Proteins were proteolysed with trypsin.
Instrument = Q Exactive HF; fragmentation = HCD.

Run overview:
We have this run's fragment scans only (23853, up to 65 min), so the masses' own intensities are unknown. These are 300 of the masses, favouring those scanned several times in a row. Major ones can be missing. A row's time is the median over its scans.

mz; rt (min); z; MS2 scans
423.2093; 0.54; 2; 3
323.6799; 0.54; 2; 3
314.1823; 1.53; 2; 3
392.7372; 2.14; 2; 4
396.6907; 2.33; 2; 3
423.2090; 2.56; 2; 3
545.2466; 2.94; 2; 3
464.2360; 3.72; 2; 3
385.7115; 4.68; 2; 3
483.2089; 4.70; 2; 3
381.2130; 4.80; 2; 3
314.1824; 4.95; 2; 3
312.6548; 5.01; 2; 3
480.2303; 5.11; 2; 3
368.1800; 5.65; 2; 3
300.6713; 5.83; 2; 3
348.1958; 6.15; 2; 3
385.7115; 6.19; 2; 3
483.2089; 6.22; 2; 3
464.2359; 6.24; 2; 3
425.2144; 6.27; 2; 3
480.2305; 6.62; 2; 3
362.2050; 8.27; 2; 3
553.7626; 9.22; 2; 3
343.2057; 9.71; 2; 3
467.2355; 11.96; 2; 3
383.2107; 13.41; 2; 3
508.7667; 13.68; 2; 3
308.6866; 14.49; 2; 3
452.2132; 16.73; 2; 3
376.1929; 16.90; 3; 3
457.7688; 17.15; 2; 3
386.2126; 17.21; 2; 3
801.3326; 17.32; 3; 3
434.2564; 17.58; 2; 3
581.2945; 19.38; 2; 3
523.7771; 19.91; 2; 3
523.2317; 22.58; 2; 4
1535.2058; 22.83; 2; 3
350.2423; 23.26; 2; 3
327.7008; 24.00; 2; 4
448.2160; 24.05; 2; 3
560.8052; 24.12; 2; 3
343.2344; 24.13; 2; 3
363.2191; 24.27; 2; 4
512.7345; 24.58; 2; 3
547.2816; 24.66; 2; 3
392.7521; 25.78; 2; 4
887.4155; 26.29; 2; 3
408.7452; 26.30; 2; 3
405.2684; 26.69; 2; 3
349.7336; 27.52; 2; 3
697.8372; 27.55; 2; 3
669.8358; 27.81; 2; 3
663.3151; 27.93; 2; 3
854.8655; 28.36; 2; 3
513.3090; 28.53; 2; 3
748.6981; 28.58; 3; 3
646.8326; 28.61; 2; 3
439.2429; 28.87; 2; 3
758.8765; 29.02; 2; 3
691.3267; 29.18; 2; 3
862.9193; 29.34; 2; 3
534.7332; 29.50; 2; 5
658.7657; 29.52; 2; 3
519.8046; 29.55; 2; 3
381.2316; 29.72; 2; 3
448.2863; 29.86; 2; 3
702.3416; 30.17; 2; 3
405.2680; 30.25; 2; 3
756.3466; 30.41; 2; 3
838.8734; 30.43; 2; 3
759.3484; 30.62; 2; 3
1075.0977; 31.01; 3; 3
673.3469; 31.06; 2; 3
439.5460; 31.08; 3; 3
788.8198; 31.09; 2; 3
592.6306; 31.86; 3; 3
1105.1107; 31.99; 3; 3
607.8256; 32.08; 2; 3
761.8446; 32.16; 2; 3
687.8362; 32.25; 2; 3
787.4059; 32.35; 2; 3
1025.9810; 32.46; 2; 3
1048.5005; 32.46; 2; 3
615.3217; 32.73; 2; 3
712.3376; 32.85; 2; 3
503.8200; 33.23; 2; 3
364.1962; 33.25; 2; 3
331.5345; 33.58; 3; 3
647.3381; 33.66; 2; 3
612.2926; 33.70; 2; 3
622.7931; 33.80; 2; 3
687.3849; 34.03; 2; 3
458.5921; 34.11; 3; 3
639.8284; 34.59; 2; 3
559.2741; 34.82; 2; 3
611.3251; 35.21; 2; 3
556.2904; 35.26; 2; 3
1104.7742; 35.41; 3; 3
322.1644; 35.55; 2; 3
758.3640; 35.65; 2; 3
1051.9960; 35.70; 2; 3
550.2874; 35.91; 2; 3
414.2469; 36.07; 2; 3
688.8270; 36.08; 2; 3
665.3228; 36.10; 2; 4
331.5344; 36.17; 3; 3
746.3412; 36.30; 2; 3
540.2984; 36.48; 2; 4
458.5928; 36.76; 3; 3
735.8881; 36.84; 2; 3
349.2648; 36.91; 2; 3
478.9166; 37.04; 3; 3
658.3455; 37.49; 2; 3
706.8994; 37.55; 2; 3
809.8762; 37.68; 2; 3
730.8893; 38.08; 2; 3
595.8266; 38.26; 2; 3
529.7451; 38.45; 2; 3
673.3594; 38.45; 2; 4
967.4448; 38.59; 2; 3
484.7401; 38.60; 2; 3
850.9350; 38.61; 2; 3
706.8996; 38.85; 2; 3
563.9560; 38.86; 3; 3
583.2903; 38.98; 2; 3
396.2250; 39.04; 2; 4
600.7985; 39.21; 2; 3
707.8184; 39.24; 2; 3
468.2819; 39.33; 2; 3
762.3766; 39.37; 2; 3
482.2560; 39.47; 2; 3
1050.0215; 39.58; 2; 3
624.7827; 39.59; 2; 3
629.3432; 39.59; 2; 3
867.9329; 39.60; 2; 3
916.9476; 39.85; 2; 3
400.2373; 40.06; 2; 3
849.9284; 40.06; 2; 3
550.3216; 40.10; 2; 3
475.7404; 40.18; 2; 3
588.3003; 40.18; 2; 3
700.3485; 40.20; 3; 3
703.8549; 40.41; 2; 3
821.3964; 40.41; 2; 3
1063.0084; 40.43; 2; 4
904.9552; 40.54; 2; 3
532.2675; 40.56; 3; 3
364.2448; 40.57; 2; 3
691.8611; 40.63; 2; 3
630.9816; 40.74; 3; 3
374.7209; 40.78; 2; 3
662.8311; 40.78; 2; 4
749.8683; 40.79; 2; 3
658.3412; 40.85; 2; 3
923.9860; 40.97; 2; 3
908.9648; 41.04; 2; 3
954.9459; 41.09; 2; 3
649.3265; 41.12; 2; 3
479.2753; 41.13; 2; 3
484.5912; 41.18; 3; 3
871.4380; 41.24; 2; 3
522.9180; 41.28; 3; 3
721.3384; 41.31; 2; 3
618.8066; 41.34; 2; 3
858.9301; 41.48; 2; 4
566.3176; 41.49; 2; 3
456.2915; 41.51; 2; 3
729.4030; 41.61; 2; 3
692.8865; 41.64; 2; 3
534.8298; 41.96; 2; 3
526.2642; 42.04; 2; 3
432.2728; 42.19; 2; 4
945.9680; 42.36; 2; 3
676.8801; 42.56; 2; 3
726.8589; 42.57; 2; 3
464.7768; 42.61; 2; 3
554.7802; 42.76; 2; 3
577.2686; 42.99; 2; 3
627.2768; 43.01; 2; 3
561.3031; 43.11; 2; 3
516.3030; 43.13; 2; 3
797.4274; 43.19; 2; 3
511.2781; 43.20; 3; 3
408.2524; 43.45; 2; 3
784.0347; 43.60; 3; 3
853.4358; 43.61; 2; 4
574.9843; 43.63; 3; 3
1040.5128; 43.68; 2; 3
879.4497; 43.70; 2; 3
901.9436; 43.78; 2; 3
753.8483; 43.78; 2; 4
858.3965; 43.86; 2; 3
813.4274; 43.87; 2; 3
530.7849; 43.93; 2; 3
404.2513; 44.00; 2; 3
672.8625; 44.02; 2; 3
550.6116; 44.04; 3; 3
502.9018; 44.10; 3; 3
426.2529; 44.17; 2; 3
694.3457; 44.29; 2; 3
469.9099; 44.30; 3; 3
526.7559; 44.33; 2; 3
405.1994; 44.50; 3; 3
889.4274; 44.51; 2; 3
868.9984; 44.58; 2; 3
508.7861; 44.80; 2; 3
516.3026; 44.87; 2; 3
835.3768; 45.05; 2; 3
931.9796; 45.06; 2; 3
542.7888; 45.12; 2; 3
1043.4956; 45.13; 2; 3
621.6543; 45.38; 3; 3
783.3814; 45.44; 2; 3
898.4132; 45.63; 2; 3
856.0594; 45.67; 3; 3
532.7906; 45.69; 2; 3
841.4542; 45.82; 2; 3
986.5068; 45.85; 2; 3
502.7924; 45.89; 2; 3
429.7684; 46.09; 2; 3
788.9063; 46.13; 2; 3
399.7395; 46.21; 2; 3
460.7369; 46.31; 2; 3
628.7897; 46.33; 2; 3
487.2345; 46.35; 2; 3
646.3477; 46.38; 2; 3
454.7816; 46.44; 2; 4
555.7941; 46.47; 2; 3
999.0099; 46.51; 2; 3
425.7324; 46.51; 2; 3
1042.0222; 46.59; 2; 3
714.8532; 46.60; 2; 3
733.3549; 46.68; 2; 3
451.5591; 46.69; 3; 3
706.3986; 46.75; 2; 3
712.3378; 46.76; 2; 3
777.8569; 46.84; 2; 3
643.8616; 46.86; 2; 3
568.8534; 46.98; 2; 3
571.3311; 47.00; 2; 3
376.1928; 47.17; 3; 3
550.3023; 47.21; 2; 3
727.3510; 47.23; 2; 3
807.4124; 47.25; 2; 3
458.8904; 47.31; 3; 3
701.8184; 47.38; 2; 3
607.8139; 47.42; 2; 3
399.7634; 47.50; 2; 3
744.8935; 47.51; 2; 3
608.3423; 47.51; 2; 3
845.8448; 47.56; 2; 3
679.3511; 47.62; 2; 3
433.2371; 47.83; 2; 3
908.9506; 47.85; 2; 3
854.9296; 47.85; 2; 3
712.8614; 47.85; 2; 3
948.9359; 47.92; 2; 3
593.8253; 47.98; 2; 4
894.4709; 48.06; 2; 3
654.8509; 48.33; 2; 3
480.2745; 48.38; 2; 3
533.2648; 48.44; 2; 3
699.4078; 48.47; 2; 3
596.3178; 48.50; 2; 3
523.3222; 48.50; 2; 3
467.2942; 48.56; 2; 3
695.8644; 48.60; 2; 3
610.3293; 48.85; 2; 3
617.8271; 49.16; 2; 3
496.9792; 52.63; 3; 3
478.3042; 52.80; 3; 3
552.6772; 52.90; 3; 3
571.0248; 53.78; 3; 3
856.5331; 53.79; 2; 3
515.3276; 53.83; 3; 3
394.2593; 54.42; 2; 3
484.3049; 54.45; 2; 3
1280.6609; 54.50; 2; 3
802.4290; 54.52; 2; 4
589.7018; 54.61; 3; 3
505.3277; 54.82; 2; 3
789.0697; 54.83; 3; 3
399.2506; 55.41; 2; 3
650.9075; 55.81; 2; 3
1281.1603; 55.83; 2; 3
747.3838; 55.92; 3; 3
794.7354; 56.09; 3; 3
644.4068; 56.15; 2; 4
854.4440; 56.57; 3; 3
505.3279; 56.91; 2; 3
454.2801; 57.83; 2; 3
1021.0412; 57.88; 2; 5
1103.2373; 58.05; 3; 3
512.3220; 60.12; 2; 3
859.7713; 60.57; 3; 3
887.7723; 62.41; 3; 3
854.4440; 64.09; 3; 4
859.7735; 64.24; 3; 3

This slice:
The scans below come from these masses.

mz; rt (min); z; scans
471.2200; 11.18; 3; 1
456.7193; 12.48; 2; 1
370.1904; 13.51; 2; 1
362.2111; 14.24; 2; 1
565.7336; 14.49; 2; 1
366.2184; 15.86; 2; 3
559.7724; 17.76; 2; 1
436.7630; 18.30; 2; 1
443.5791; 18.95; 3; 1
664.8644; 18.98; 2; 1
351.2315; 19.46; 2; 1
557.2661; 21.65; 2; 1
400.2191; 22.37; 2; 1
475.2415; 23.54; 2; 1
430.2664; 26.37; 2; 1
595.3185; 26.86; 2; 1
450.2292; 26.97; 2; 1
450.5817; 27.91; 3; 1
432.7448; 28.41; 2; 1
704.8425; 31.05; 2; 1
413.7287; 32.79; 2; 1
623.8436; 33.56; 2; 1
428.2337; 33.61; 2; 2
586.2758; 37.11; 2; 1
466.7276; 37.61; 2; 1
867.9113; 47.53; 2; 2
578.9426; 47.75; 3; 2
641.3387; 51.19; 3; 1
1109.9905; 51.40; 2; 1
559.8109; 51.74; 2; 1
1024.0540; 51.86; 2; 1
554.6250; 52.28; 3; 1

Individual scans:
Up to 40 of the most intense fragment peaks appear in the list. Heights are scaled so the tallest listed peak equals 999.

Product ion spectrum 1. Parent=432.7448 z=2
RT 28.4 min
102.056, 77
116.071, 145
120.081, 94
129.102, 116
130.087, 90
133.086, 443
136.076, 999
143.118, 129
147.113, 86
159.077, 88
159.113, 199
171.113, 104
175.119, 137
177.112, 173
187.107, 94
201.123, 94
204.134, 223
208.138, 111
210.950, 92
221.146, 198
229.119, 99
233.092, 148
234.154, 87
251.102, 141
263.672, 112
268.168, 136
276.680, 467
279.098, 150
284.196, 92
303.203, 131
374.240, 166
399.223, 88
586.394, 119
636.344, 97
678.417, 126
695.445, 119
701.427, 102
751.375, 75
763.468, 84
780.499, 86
Candidate: YDLVAVGK (prob. 0.99)
Annotation:
  129.102 y_1-18
  130.087 y_1-17
  136.076 imm. Y
  147.113 y_1
  187.107 y_2-17
  204.134 y_2
  251.102 a_2
  279.098 b_2
  284.196 int. LVA
  303.203 y_3
  374.240 y_4
  399.223 int. DLVA
  586.394 y_6
  701.427 y_7

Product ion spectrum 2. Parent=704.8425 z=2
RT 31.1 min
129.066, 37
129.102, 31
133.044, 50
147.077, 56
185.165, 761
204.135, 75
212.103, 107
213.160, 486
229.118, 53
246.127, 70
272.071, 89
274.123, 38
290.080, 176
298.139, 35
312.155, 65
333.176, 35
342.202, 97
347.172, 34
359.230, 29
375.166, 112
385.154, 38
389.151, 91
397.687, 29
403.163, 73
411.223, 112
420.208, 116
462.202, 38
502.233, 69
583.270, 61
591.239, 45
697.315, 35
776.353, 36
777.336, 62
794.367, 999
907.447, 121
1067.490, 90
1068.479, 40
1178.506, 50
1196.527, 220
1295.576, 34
Candidate: IVEC[Carbamidomethyl]IPNYSEGK (prob. 0.99)
Annotation:
  129.102 y_1-18
  133.044 imm. C(cam)
  185.165 a_2
  204.135 y_2
  212.103 int. PN
  213.160 b_2
  229.118 int. VE
  246.127 int. C[Carbamidomethyl]I-28
  272.071 int. EC[Carbamidomethyl]-18
  274.123 int. C[Carbamidomethyl]I
  290.080 int. EC[Carbamidomethyl]
  333.176 y_3
  342.202 b_3
  375.166 int. PNY
  385.154 int. EC[Carbamidomethyl]I-18
  389.151 int. VEC[Carbamidomethyl]
  397.687 y_7^2
  403.163 int. EC[Carbamidomethyl]I
  420.208 y_4
  462.202 int. PNYS
  502.233 b_4
  583.270 y_5
  591.239 int. PNYSE
  697.315 y_6
  776.353 y_7-18
  777.336 y_7-17
  794.367 y_7
  907.447 y_8
  1067.490 y_9
  1178.506 y_10-18
  1196.527 y_10

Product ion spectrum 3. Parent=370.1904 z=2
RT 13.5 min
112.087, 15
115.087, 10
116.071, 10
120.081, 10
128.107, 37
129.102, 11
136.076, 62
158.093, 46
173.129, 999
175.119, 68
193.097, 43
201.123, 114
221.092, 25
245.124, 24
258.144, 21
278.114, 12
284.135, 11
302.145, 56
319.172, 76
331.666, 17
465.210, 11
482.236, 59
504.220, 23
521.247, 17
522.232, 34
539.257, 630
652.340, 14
Candidate: SLGYGSR (prob. 0.99)
Annotation:
  112.087 imm. R-17
  136.076 imm. Y
  158.093 y_1-17
  173.129 a_2
  175.119 y_1
  193.097 int. GY-28
  201.123 b_2
  221.092 int. GY
  245.124 y_2-17
  258.144 b_3
  278.114 int. GYG
  302.145 y_3-17
  319.172 y_3
  465.210 y_4-17
  482.236 y_4
  521.247 y_5-18
  522.232 y_5-17
  539.257 y_5
  652.340 y_6

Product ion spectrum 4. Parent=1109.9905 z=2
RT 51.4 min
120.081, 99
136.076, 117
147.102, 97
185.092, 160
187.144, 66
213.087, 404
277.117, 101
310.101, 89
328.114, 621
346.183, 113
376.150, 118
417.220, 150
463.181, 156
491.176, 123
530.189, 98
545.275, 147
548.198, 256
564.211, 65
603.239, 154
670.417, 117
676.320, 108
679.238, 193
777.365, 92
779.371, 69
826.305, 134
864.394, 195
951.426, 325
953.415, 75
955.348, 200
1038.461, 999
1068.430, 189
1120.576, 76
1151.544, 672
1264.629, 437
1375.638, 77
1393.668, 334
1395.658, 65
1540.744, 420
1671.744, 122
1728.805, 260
Candidate: DPDYGMFELISSSTMGAAGNR (prob. 0.99)
Annotation:
  120.081 imm. F
  136.076 imm. Y
  185.092 a_2
  213.087 b_2
  277.117 int. FE
  310.101 b_3-18
  328.114 b_3
  346.183 y_3
  376.150 int. PDY
  417.220 y_4
  463.181 a_4
  491.176 b_4
  530.189 b_5-18
  545.275 y_6
  548.198 b_5
  564.211 int. PDYGM
  676.320 y_7
  679.238 b_6
  777.365 y_8
  826.305 b_7
  864.394 y_9
  951.426 y_10
  955.348 b_8
  1038.461 y_11
  1068.430 b_9
  1151.544 y_12
  1264.629 y_13
  1393.668 y_14
  1540.744 y_15
  1728.805 y_17

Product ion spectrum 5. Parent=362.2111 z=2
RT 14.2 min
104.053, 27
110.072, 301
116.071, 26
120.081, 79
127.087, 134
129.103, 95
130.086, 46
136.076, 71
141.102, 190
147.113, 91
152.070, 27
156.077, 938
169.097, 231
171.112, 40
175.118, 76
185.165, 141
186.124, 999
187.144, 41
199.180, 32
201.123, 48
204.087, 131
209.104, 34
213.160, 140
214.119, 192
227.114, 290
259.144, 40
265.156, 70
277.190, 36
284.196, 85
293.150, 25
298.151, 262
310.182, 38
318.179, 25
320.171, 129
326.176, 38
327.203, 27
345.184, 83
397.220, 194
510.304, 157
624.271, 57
Candidate: NVIVAAH (prob. 0.98)
Annotation:
  110.072 imm. H
  156.077 y_1
  171.112 int. VA
  185.165 int. VI-28
  186.124 a_2
  209.104 y_2-18
  213.160 int. VI
  214.119 b_2
  227.114 y_2
  284.196 int. IVA
  298.151 y_3
  327.203 b_3
  397.220 y_4
  510.304 y_5

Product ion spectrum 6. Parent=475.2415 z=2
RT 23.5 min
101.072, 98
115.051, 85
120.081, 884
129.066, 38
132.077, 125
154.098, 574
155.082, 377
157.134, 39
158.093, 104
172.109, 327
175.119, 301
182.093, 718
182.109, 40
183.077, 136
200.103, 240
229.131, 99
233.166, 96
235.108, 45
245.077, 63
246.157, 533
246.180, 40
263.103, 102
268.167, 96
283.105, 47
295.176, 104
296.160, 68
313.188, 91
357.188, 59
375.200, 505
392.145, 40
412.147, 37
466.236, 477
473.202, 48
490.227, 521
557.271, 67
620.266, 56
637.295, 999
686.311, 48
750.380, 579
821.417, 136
Candidate: QAIFDEAR (prob. 0.99)
Annotation:
  101.072 a_1
  120.081 imm. F
  158.093 y_1-17
  172.109 a_2
  175.119 y_1
  182.093 b_2-18
  183.077 b_2-17
  200.103 b_2
  229.131 y_2-17
  235.108 int. FD-28
  245.077 int. DE
  246.157 y_2
  263.103 int. FD
  295.176 b_3-18
  296.160 b_3-17
  313.188 b_3
  357.188 y_3-18
  375.200 y_3
  392.145 int. FDE
  466.236 precursor-18^2
  473.202 y_4-17
  490.227 y_4
  557.271 b_5-18
  620.266 y_5-17
  637.295 y_5
  686.311 b_6-18
  750.380 y_6
  821.417 y_7

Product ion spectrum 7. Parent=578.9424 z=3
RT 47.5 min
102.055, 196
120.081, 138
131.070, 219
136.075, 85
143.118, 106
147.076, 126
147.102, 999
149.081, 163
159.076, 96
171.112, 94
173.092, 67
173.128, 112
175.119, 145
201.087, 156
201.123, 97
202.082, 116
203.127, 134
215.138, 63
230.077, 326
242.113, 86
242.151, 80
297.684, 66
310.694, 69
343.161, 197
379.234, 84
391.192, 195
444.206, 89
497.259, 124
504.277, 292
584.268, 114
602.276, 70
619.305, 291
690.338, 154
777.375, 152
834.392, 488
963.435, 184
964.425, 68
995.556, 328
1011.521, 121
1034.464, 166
Candidate: NDITSAVAEGSADISER (prob. 0.99)
Annotation:
  102.055 imm. E
  143.118 int. AV-28
  159.076 int. SA
  171.112 int. AV
  173.092 int. AE-28
  173.128 int. IS-28
  175.119 y_1
  201.087 int. AE
  201.123 int. IS
  202.082 a_2
  215.138 int. IT
  230.077 b_2
  242.151 int. AVA
  343.161 b_3
  391.192 y_3
  444.206 b_4
  504.277 y_4
  584.268 b_6-18
  602.276 b_6
  619.305 y_5
  690.338 y_6
  777.375 y_7
  834.392 y_8
  963.435 y_9
  1034.464 y_10

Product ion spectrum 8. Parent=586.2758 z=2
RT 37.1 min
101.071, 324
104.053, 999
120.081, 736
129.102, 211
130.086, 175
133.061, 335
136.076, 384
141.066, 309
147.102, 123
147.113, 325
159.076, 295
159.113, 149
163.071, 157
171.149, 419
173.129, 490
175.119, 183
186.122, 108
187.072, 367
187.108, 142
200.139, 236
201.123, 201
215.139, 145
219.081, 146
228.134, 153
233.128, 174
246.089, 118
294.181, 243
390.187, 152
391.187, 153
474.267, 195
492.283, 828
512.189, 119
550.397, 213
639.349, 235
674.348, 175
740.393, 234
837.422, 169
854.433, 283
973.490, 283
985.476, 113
Candidate: ADMNTFPTFK (prob. 0.99)
Annotation:
  104.053 imm. M
  120.081 imm. F
  129.102 y_1-18
  130.086 y_1-17
  147.113 y_1
  159.076 a_2
  187.072 b_2
  246.089 int. MN
  294.181 y_2
  474.267 y_4-18
  492.283 y_4
  639.349 y_5
  740.393 y_6
  837.422 y_7-17
  854.433 y_7
  985.476 y_8

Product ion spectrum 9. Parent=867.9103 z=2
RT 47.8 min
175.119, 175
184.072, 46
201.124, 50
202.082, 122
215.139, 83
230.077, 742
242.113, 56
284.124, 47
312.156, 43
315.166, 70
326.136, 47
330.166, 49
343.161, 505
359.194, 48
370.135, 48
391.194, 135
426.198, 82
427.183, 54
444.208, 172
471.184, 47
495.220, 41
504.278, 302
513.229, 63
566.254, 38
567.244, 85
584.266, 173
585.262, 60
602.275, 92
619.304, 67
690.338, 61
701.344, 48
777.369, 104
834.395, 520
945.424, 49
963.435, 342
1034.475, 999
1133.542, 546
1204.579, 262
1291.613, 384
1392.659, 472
The same neutral mass as scan 7, at another charge and at about the same time. Shared peaks include that scan's y_3, y_4, y_5, y_6, y_7, y_8, y_9 and y_10.
Candidate: NDITSAVAEGSADISER (prob. 0.99)
Annotation:
  175.119 y_1
  201.124 int. IS
  202.082 a_2
  215.139 int. IT
  230.077 b_2
  312.156 int. DIT-18
  315.166 a_3
  326.136 b_3-17
  330.166 int. DIT
  343.161 b_3
  359.194 int. TSAV
  391.194 y_3
  426.198 b_4-18
  427.183 b_4-17
  444.208 b_4
  504.278 y_4
  513.229 b_5-18
  584.266 b_6-18
  602.275 b_6
  619.304 y_5
  690.338 y_6
  701.344 b_7
  777.369 y_7
  834.395 y_8
  945.424 y_9-18
  963.435 y_9
  1034.475 y_10
  1133.542 y_11
  1204.579 y_12
  1291.613 y_13
  1392.659 y_14

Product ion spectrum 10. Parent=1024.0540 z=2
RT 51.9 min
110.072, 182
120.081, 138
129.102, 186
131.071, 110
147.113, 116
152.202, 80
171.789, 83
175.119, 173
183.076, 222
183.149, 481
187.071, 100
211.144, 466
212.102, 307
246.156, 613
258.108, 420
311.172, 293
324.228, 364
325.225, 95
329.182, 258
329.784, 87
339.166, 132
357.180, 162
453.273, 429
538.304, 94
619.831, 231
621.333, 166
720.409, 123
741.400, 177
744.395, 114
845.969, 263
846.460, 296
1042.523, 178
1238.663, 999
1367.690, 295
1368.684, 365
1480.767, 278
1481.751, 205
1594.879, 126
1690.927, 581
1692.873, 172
Candidate: EAGVPILEPVGGHAVFLDAR (prob. 0.99)
Annotation:
  110.072 imm. H
  120.081 imm. F
  175.119 y_1
  183.076 b_2-18
  183.149 int. PI-28
  187.071 int. DA
  211.144 int. PI
  246.156 y_2
  258.108 b_3
  311.172 int. PVGG
  324.228 int. PIL
  329.182 a_4
  339.166 b_4-18
  357.180 b_4
  453.273 int. PILE
  619.831 y_12^2
  621.333 y_5
  720.409 y_6
  845.969 y_16^2
  1042.523 y_10
  1238.663 y_12
  1367.690 y_13
  1368.684 y_13 isotope
  1480.767 y_14
  1690.927 y_16

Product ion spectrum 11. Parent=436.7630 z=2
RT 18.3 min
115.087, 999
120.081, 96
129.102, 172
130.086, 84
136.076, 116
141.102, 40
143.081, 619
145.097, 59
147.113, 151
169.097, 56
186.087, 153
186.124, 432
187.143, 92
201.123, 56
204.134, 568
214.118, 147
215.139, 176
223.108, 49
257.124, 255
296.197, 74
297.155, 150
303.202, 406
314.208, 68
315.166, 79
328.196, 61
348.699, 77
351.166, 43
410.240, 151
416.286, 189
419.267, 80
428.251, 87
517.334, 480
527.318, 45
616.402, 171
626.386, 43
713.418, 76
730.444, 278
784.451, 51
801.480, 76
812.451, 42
Candidate: AANVTLVGK (prob. 0.99)
Annotation:
  115.087 a_2
  129.102 y_1-18
  130.086 y_1-17
  143.081 b_2
  147.113 y_1
  186.087 int. AN
  186.124 y_2-18
  187.143 int. TL-28
  201.123 int. VT
  204.134 y_2
  214.118 int. NV
  215.139 int. TL
  257.124 b_3
  296.197 int. VTL-18
  297.155 int. NVT-18
  303.202 y_3
  314.208 int. VTL
  315.166 int. NVT
  416.286 y_4
  428.251 precursor-17^2
  517.334 y_5
  616.402 y_6
  713.418 y_7-17
  730.444 y_7
  784.451 y_8-17
  801.480 y_8

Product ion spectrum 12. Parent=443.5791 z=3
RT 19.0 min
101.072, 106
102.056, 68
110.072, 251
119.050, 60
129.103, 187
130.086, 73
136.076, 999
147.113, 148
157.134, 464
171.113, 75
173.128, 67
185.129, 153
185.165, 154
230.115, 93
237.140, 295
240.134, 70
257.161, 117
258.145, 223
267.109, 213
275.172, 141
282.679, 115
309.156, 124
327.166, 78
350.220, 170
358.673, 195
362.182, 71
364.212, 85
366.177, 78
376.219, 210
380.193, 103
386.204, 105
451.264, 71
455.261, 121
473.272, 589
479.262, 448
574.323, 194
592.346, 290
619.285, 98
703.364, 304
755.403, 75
Candidate: IVHEIYTPTQK (prob. 0.99)
Annotation:
  101.072 imm. Q
  102.056 imm. E
  110.072 imm. H
  129.103 y_1-18
  130.086 y_1-17
  136.076 imm. Y
  147.113 y_1
  185.165 a_2
  230.115 int. TQ
  237.140 y_4^2
  240.134 b_4^2
  257.161 y_2-18
  258.145 y_2-17
  267.109 int. HE
  275.172 y_2
  309.156 int. PTQ-18
  327.166 int. PTQ
  350.220 b_3
  362.182 int. HEI-18
  366.177 int. VHE
  376.219 y_3
  380.193 int. HEI
  451.264 a_4
  455.261 y_4-18
  473.272 y_4
  479.262 b_4
  574.323 y_5
  592.346 b_5
  755.403 b_6

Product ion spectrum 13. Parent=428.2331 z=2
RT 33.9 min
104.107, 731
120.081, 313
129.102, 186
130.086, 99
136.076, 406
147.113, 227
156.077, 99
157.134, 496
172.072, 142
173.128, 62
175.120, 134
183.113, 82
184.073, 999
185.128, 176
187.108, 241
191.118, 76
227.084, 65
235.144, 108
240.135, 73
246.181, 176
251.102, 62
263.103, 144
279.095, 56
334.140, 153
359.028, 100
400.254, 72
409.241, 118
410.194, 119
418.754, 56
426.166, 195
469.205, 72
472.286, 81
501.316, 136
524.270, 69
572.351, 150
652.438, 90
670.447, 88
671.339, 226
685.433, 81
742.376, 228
Candidate: LAFDYVK (prob. 0.99)
Annotation:
  120.081 imm. F
  129.102 y_1-18
  130.086 y_1-17
  136.076 imm. Y
  147.113 y_1
  157.134 a_2
  185.128 b_2
  246.181 y_2
  334.140 int. AFD
  409.241 y_3
  426.166 int. FDY
  524.270 y_4
  671.339 y_5
  742.376 y_6

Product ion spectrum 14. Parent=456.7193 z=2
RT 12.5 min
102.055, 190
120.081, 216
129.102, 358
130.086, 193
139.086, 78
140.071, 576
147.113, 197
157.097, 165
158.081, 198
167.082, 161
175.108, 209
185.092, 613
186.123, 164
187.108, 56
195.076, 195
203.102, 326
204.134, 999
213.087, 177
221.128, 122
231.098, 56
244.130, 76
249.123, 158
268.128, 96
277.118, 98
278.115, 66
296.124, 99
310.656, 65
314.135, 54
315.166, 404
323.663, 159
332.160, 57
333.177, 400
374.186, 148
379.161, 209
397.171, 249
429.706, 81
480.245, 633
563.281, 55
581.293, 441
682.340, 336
Candidate: ETTTFEGK (prob. 0.99)
Annotation:
  102.055 a_1
  120.081 imm. F
  129.102 y_1-18
  130.086 y_1-17
  147.113 y_1
  186.123 y_2-18
  187.108 y_2-17
  203.102 a_2
  204.134 y_2
  213.087 b_2-18
  221.128 int. TF-28
  231.098 b_2
  249.123 int. TF
  277.118 int. FE
  314.135 b_3-18
  315.166 y_3-18
  333.177 y_3
  480.245 y_4
  563.281 y_5-18
  581.293 y_5
  682.340 y_6

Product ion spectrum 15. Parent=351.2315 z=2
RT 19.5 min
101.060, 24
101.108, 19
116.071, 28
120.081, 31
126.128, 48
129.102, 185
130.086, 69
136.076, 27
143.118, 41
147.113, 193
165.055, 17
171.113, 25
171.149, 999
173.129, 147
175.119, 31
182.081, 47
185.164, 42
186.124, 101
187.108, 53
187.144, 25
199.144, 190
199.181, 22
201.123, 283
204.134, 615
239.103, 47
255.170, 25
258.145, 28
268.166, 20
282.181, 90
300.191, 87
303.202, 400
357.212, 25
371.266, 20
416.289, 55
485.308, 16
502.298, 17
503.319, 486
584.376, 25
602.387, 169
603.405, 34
Candidate: VVSLVGK (prob. 0.99)
Annotation:
  101.108 imm. K
  129.102 y_1-18
  130.086 y_1-17
  147.113 y_1
  171.149 a_2
  173.129 int. SL-28
  186.124 y_2-18
  187.108 y_2-17
  199.144 b_2
  201.123 int. SL
  204.134 y_2
  268.166 b_3-18
  282.181 int. VSL-18
  300.191 int. VSL
  303.202 y_3
  357.212 int. SLVG
  416.289 y_4
  485.308 y_5-18
  503.319 y_5
  584.376 y_6-18
  602.387 y_6

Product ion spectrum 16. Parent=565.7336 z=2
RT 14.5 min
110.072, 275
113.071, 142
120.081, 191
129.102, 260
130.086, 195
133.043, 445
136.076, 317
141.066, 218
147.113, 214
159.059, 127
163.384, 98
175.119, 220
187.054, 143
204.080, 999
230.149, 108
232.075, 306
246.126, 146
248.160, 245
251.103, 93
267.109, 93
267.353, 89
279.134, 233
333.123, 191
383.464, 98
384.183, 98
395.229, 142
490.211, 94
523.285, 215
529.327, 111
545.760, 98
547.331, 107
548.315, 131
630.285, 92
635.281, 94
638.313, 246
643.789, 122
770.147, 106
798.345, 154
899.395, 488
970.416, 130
Candidate: C[Carbamidomethyl]ATC[Carbamidomethyl]DGAFTK (prob. 0.99)
Annotation:
  120.081 imm. F
  129.102 y_1-18
  130.086 y_1-17
  133.043 a_1
  147.113 y_1
  204.080 a_2
  230.149 y_2-18
  232.075 b_2
  248.160 y_2
  333.123 b_3
  395.229 y_3
  523.285 y_5
  638.313 y_6
  798.345 y_7
  899.395 y_8

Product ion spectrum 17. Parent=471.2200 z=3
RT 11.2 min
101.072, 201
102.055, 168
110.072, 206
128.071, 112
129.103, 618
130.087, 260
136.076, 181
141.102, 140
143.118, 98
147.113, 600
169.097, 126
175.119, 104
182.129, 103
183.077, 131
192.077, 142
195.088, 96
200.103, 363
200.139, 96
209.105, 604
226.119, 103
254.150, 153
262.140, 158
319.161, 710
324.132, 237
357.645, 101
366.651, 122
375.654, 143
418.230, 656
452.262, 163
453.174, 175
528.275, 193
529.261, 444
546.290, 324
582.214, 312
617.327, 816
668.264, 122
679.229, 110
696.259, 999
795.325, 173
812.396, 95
Candidate: AHDEENVAQVGDK (prob. 0.99)
Annotation:
  101.072 imm. Q
  102.055 imm. E
  110.072 imm. H
  129.103 y_1-18
  130.087 y_1-17
  147.113 y_1
  200.103 int. AQ
  209.105 b_2
  262.140 y_2
  319.161 y_3
  324.132 b_3
  418.230 y_4
  453.174 b_4
  528.275 y_5-18
  529.261 y_5-17
  546.290 y_5
  582.214 b_5
  617.327 y_6
  668.264 a_6
  679.229 b_6-17
  696.259 b_6
  795.325 b_7

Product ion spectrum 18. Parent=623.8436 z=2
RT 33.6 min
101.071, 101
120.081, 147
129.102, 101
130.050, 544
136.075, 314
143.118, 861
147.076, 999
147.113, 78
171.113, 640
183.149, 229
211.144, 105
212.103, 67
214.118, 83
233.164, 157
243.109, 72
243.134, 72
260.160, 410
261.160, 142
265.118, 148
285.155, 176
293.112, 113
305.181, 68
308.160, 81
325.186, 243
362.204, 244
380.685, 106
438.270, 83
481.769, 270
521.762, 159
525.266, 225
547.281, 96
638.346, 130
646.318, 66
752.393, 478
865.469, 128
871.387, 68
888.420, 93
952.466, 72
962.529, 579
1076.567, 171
Candidate: AVNPINLYGGTK (prob. 0.99)
Annotation:
  129.102 y_1-18
  136.075 imm. Y
  143.118 a_2
  147.113 y_1
  171.113 b_2
  183.149 int. PI-28
  211.144 int. PI
  212.103 int. NP
  214.118 int. VN
  285.155 b_3
  305.181 y_3
  325.186 int. NPI
  362.204 y_4
  438.270 int. PINL
  481.769 y_9^2
  525.266 y_5
  638.346 y_6
  752.393 y_7
  865.469 y_8
  962.529 y_9
  1076.567 y_10

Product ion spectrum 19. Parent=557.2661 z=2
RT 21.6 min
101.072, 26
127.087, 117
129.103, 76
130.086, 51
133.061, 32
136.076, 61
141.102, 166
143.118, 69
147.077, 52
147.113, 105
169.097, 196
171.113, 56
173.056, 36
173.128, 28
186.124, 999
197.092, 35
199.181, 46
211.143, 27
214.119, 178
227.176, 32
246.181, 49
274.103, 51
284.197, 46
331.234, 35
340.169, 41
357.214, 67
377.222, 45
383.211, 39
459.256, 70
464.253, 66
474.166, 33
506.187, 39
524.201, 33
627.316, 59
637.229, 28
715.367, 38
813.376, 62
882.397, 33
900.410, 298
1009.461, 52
Candidate: NVSGEYSMVK (prob. 0.99)
Annotation:
  129.103 y_1-18
  130.086 y_1-17
  136.076 imm. Y
  147.113 y_1
  186.124 a_2
  197.092 b_2-17
  214.119 b_2
  246.181 y_2
  274.103 int. SGE
  377.222 y_3
  464.253 y_4
  627.316 y_5
  813.376 y_7
  882.397 y_8-18
  900.410 y_8

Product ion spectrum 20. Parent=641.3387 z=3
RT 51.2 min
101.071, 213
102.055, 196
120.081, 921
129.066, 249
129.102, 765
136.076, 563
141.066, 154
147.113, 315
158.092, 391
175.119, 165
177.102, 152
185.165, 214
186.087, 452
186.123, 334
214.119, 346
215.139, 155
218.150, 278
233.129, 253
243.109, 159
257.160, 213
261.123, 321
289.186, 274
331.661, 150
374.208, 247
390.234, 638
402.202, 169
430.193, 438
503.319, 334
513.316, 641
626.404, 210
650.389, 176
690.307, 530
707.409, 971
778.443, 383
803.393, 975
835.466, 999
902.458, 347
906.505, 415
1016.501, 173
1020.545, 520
Candidate: GKEDPYLVNAGAGFITAAK (prob. 0.99)
Annotation:
  101.071 int. AG-28
  102.055 imm. E
  120.081 imm. F
  129.066 int. AG
  129.102 y_1-18
  136.076 imm. Y
  147.113 y_1
  158.092 int. NA-28
  186.087 int. NA
  186.123 b_2
  214.119 int. VN
  215.139 int. IT
  218.150 y_2
  233.129 int. PY-28
  243.109 int. NAG
  261.123 int. PY
  289.186 y_3
  374.208 int. PYL
  390.234 y_4
  402.202 b_7^2
  430.193 b_4
  503.319 y_5
  650.389 y_6
  690.307 b_6
  707.409 y_7
  778.443 y_8
  803.393 b_7
  835.466 y_9
  902.458 b_8
  906.505 y_10
  1016.501 b_9
  1020.545 y_11

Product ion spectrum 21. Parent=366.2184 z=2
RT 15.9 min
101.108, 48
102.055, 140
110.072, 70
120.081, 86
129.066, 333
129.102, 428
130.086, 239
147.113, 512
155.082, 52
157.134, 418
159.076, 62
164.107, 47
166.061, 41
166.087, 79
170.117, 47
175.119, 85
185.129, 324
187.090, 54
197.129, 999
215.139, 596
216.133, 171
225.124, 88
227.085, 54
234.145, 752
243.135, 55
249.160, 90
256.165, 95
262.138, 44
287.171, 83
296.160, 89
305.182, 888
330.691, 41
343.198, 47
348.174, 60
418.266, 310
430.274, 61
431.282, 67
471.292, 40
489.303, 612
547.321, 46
Candidate: EIALASK (prob. 0.98)
Annotation:
  101.108 imm. K
  102.055 a_1
  129.102 y_1-18
  130.086 y_1-17
  147.113 y_1
  157.134 int. IA-28
  159.076 int. AS
  185.129 int. IA
  215.139 a_2
  216.133 y_2-18
  225.124 b_2-18
  234.145 y_2
  243.135 b_2
  256.165 int. ALA
  287.171 y_3-18
  296.160 b_3-18
  305.182 y_3
  343.198 int. ALAS
  418.266 y_4
  471.292 y_5-18
  489.303 y_5

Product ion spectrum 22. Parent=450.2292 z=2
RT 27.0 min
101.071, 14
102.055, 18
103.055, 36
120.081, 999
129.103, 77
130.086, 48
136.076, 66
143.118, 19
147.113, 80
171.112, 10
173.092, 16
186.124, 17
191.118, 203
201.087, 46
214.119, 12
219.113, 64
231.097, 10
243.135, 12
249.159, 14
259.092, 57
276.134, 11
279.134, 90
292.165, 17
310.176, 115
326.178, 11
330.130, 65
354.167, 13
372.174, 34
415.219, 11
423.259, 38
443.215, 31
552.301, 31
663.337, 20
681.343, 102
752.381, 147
Candidate: FAEELYK (prob. 0.99)
Annotation:
  102.055 imm. E
  120.081 imm. F
  129.103 y_1-18
  130.086 y_1-17
  136.076 imm. Y
  147.113 y_1
  173.092 int. AE-28
  191.118 a_2
  201.087 int. AE
  219.113 b_2
  231.097 int. EE-28
  243.135 int. EL
  259.092 int. EE
  292.165 y_2-18
  310.176 y_2
  330.130 int. AEE
  354.167 int. EEL-18
  372.174 int. EEL
  423.259 y_3
  443.215 int. AEEL
  552.301 y_4
  663.337 y_5-18
  681.343 y_5
  752.381 y_6

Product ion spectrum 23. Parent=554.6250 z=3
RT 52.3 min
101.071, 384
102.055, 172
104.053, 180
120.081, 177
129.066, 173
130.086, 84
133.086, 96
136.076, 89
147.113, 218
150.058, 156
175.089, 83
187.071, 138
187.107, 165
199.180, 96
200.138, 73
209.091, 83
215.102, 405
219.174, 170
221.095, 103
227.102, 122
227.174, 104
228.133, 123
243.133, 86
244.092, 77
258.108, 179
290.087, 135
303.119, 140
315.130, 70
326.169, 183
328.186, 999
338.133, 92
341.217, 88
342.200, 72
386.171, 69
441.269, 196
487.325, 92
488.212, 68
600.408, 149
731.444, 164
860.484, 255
Candidate: GADAAMTAIEMINLIK (prob. 0.99)
Annotation:
  101.071 a_2
  102.055 imm. E
  104.053 imm. M
  129.066 b_2
  130.086 y_1-17
  147.113 y_1
  244.092 b_3
  258.108 int. ADA
  315.130 b_4
  341.217 int. INL
  386.171 b_5
  487.325 y_4
  600.408 y_5
  731.444 y_6
  860.484 y_7

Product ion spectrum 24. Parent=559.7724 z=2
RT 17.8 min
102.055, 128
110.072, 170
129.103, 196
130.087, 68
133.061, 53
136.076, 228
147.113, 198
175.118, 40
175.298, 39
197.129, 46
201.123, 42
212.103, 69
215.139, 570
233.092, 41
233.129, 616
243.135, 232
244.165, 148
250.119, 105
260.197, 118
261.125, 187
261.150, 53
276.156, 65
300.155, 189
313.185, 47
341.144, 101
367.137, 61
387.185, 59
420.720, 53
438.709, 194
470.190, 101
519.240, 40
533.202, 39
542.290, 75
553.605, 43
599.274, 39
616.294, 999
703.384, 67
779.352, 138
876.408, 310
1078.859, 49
Candidate: LEPYPNEEK (prob. 0.99)
Annotation:
  102.055 imm. E
  129.103 y_1-18
  130.087 y_1-17
  136.076 imm. Y
  147.113 y_1
  212.103 int. PN
  215.139 a_2
  233.129 int. PY-28
  243.135 b_2
  261.125 int. PY
  276.156 y_2
  341.144 int. PNE
  387.185 y_3-18
  438.709 y_7^2
  470.190 int. PNEE
  519.240 y_4
  599.274 y_5-17
  616.294 y_5
  779.352 y_6
  876.408 y_7

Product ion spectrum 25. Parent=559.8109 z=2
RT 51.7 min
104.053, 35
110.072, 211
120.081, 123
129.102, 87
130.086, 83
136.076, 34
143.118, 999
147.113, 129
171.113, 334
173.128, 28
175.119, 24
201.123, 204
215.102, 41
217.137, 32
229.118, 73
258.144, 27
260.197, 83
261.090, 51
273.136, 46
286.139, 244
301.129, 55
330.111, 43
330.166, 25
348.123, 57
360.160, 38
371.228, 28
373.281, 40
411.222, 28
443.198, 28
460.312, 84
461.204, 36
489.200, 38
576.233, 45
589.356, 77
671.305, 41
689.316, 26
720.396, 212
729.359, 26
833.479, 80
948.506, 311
Candidate: AVDIMESLLK (prob. 0.99)
Annotation:
  104.053 imm. M
  129.102 y_1-18
  130.086 y_1-17
  143.118 a_2
  147.113 y_1
  171.113 b_2
  173.128 int. SL-28
  201.123 int. SL
  215.102 int. VD
  229.118 int. DI
  258.144 a_3
  260.197 y_2
  261.090 int. ME
  286.139 b_3
  330.111 int. MES-18
  330.166 int. ESL
  348.123 int. MES
  360.160 int. DIM
  373.281 y_3
  460.312 y_4
  461.204 int. IMES
  489.200 int. DIME
  589.356 y_5
  720.396 y_6
  833.479 y_7
  948.506 y_8

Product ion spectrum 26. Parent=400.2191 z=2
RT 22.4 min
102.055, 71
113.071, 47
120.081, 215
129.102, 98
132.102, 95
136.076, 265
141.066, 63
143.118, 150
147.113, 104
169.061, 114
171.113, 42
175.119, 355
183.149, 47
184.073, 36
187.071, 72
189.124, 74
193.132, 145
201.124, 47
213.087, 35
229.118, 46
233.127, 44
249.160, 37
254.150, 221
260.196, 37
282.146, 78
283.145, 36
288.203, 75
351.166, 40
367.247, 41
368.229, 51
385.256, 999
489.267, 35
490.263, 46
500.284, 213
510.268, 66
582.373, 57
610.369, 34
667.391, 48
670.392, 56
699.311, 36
Candidate: EGIDPIR (prob. 0.99)
Annotation:
  102.055 a_1
  143.118 int. GI-28
  169.061 b_2-18
  171.113 int. GI
  175.119 y_1
  187.071 b_2
  201.124 int. ID-28
  213.087 int. DP
  229.118 int. ID
  282.146 b_3-18
  288.203 y_2
  367.247 y_3-18
  368.229 y_3-17
  385.256 y_3
  500.284 y_4
  670.392 y_6

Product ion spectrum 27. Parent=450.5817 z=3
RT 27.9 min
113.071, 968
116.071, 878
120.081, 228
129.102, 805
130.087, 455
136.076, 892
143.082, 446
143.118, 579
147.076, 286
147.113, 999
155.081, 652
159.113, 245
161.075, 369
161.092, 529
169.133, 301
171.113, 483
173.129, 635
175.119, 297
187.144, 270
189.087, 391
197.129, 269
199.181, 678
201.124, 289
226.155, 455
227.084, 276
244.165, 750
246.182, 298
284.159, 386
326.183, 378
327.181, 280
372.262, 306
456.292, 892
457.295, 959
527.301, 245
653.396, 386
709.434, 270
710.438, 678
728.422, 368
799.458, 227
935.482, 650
Candidate: STIIGDDYIKPK (prob. 0.90)
Annotation:
  129.102 y_1-18
  130.087 y_1-17
  136.076 imm. Y
  147.113 y_1
  161.092 a_2
  189.087 b_2
  226.155 y_2-18
  244.165 y_2
  284.159 b_3-18
  372.262 y_3
  935.482 y_8

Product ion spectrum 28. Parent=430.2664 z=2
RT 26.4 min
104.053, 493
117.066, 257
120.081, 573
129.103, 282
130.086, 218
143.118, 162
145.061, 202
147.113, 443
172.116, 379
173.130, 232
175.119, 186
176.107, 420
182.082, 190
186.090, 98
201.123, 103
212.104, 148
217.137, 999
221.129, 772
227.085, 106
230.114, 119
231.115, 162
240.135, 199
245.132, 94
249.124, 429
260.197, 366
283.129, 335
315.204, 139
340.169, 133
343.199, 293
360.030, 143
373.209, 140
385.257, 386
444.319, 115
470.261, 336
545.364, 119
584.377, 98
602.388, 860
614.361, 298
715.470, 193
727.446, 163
Candidate: GSLGTAIIK (prob. 0.98)
Annotation:
  117.066 a_2
  129.103 y_1-18
  130.086 y_1-17
  145.061 b_2
  147.113 y_1
  212.104 int. GTA-18
  230.114 int. GTA
  240.135 b_3-18
  260.197 y_2
  343.199 int. LGTA
  444.319 y_4
  545.364 y_5
  584.377 y_6-18
  602.388 y_6
  715.470 y_7

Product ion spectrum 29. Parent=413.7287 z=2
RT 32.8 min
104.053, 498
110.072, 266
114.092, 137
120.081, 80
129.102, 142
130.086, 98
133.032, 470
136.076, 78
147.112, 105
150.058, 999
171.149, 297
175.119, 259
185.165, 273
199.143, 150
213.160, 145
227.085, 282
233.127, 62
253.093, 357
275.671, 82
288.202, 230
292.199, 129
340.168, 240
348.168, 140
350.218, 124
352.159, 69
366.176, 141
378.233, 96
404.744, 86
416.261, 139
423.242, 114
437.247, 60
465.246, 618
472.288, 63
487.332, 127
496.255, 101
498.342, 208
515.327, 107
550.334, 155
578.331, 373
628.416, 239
Candidate: LVHDLVM (prob. 0.95)
Annotation:
  104.053 imm. M
  110.072 imm. H
  150.058 y_1
  185.165 a_2
  213.160 b_2
  233.127 b_4^2
  253.093 int. HD
  350.218 b_3
  352.159 int. VHD
  366.176 int. HDL
  465.246 b_4
  550.334 a_5
  578.331 b_5

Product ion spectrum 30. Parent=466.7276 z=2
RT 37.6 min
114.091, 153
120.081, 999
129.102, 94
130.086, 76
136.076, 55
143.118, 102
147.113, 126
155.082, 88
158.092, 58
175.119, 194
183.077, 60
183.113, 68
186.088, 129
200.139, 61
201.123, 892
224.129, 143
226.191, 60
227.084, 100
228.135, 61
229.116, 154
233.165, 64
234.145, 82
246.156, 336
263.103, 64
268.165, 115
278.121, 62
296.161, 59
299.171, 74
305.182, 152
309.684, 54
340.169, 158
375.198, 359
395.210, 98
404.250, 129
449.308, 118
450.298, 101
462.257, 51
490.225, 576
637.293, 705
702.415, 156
Compared with scan 6, the neutral mass is about 17.03 Da lighter. Shared peaks include that scan's y_1, y_2, y_3, y_4 and y_5. Shifted by that mass: scan 6's b_2 to 183.077, b_3 to 296.161.
Candidate: [Gln->pyro-Glu]-QAIFDEAR (prob. 0.99)
Annotation:
  120.081 imm. F
  155.082 a_2
  158.092 y_1-17
  175.119 y_1
  183.077 b_2
  246.156 y_2
  263.103 int. FD
  268.165 a_3
  296.161 b_3
  375.198 y_3
  490.225 y_4
  637.293 y_5

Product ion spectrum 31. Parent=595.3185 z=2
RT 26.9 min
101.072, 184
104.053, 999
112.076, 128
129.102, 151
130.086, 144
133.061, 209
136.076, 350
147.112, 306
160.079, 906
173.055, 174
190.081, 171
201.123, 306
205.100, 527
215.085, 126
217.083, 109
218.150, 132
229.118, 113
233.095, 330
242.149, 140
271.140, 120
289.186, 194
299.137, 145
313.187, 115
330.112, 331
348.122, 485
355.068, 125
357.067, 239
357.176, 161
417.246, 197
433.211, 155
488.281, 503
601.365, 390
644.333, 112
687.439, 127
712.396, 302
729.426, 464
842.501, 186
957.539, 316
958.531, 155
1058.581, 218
Candidate: MTDIQIAQAAK (prob. 0.99)
Annotation:
  101.072 imm. Q
  104.053 imm. M
  129.102 y_1-18
  130.086 y_1-17
  147.112 y_1
  201.123 y_2-17
  205.100 a_2
  215.085 b_2-18
  217.083 int. TD
  218.150 y_2
  229.118 int. DI
  233.095 b_2
  242.149 int. IQ
  271.140 int. AQA
  289.186 y_3
  313.187 int. QIA
  330.112 b_3-18
  348.122 b_3
  357.176 int. DIQ
  417.246 y_4
  488.281 y_5
  601.365 y_6
  712.396 y_7-17
  729.426 y_7
  842.501 y_8
  957.539 y_9
  1058.581 y_10

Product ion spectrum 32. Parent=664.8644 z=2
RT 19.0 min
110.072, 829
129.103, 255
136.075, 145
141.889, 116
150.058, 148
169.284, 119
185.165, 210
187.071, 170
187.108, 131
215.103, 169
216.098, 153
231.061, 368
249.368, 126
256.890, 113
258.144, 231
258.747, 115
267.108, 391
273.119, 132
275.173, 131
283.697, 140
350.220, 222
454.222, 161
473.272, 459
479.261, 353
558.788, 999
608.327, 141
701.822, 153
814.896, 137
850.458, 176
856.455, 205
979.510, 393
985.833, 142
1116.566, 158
The same neutral mass as scan 12, at another charge and at about the same time. Recurring here: that scan's b_3, b_4, y_2 and y_4.
Candidate: IVHEIYTPTQK (prob. 0.99)
Annotation:
  110.072 imm. H
  129.103 y_1-18
  136.075 imm. Y
  185.165 a_2
  258.144 y_2-17
  267.108 int. HE
  275.173 y_2
  350.220 b_3
  473.272 y_4
  479.261 b_4
  558.788 y_9^2
  608.327 y_10^2
  850.458 y_7
  856.455 b_7
  979.510 y_8
  1116.566 y_9

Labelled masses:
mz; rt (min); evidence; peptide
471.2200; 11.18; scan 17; AHDEENVAQVGDK
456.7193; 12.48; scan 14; ETTTFEGK
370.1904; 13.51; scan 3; SLGYGSR
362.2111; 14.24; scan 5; NVIVAAH
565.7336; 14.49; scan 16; C[Carbamidomethyl]ATC[Carbamidomethyl]DGAFTK
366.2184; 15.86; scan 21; EIALASK
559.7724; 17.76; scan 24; LEPYPNEEK
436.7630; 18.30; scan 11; AANVTLVGK
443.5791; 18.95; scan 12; IVHEIYTPTQK
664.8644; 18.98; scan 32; IVHEIYTPTQK
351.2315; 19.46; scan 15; VVSLVGK
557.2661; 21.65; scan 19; NVSGEYSMVK
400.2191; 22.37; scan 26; EGIDPIR
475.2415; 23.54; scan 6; QAIFDEAR
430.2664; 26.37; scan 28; GSLGTAIIK
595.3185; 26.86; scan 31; MTDIQIAQAAK
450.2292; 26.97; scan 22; FAEELYK
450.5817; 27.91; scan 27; STIIGDDYIKPK
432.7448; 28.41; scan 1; YDLVAVGK
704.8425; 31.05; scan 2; IVEC[Carbamidomethyl]IPNYSEGK
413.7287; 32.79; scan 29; LVHDLVM
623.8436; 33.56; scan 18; AVNPINLYGGTK
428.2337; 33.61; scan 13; LAFDYVK
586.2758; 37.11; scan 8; ADMNTFPTFK
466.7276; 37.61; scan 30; [Gln->pyro-Glu]-QAIFDEAR
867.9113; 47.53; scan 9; NDITSAVAEGSADISER
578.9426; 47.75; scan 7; NDITSAVAEGSADISER
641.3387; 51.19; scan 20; GKEDPYLVNAGAGFITAAK
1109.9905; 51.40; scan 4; DPDYGMFELISSSTMGAAGNR
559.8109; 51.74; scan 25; AVDIMESLLK
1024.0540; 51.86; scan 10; EAGVPILEPVGGHAVFLDAR
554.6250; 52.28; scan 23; GADAAMTAIEMINLIK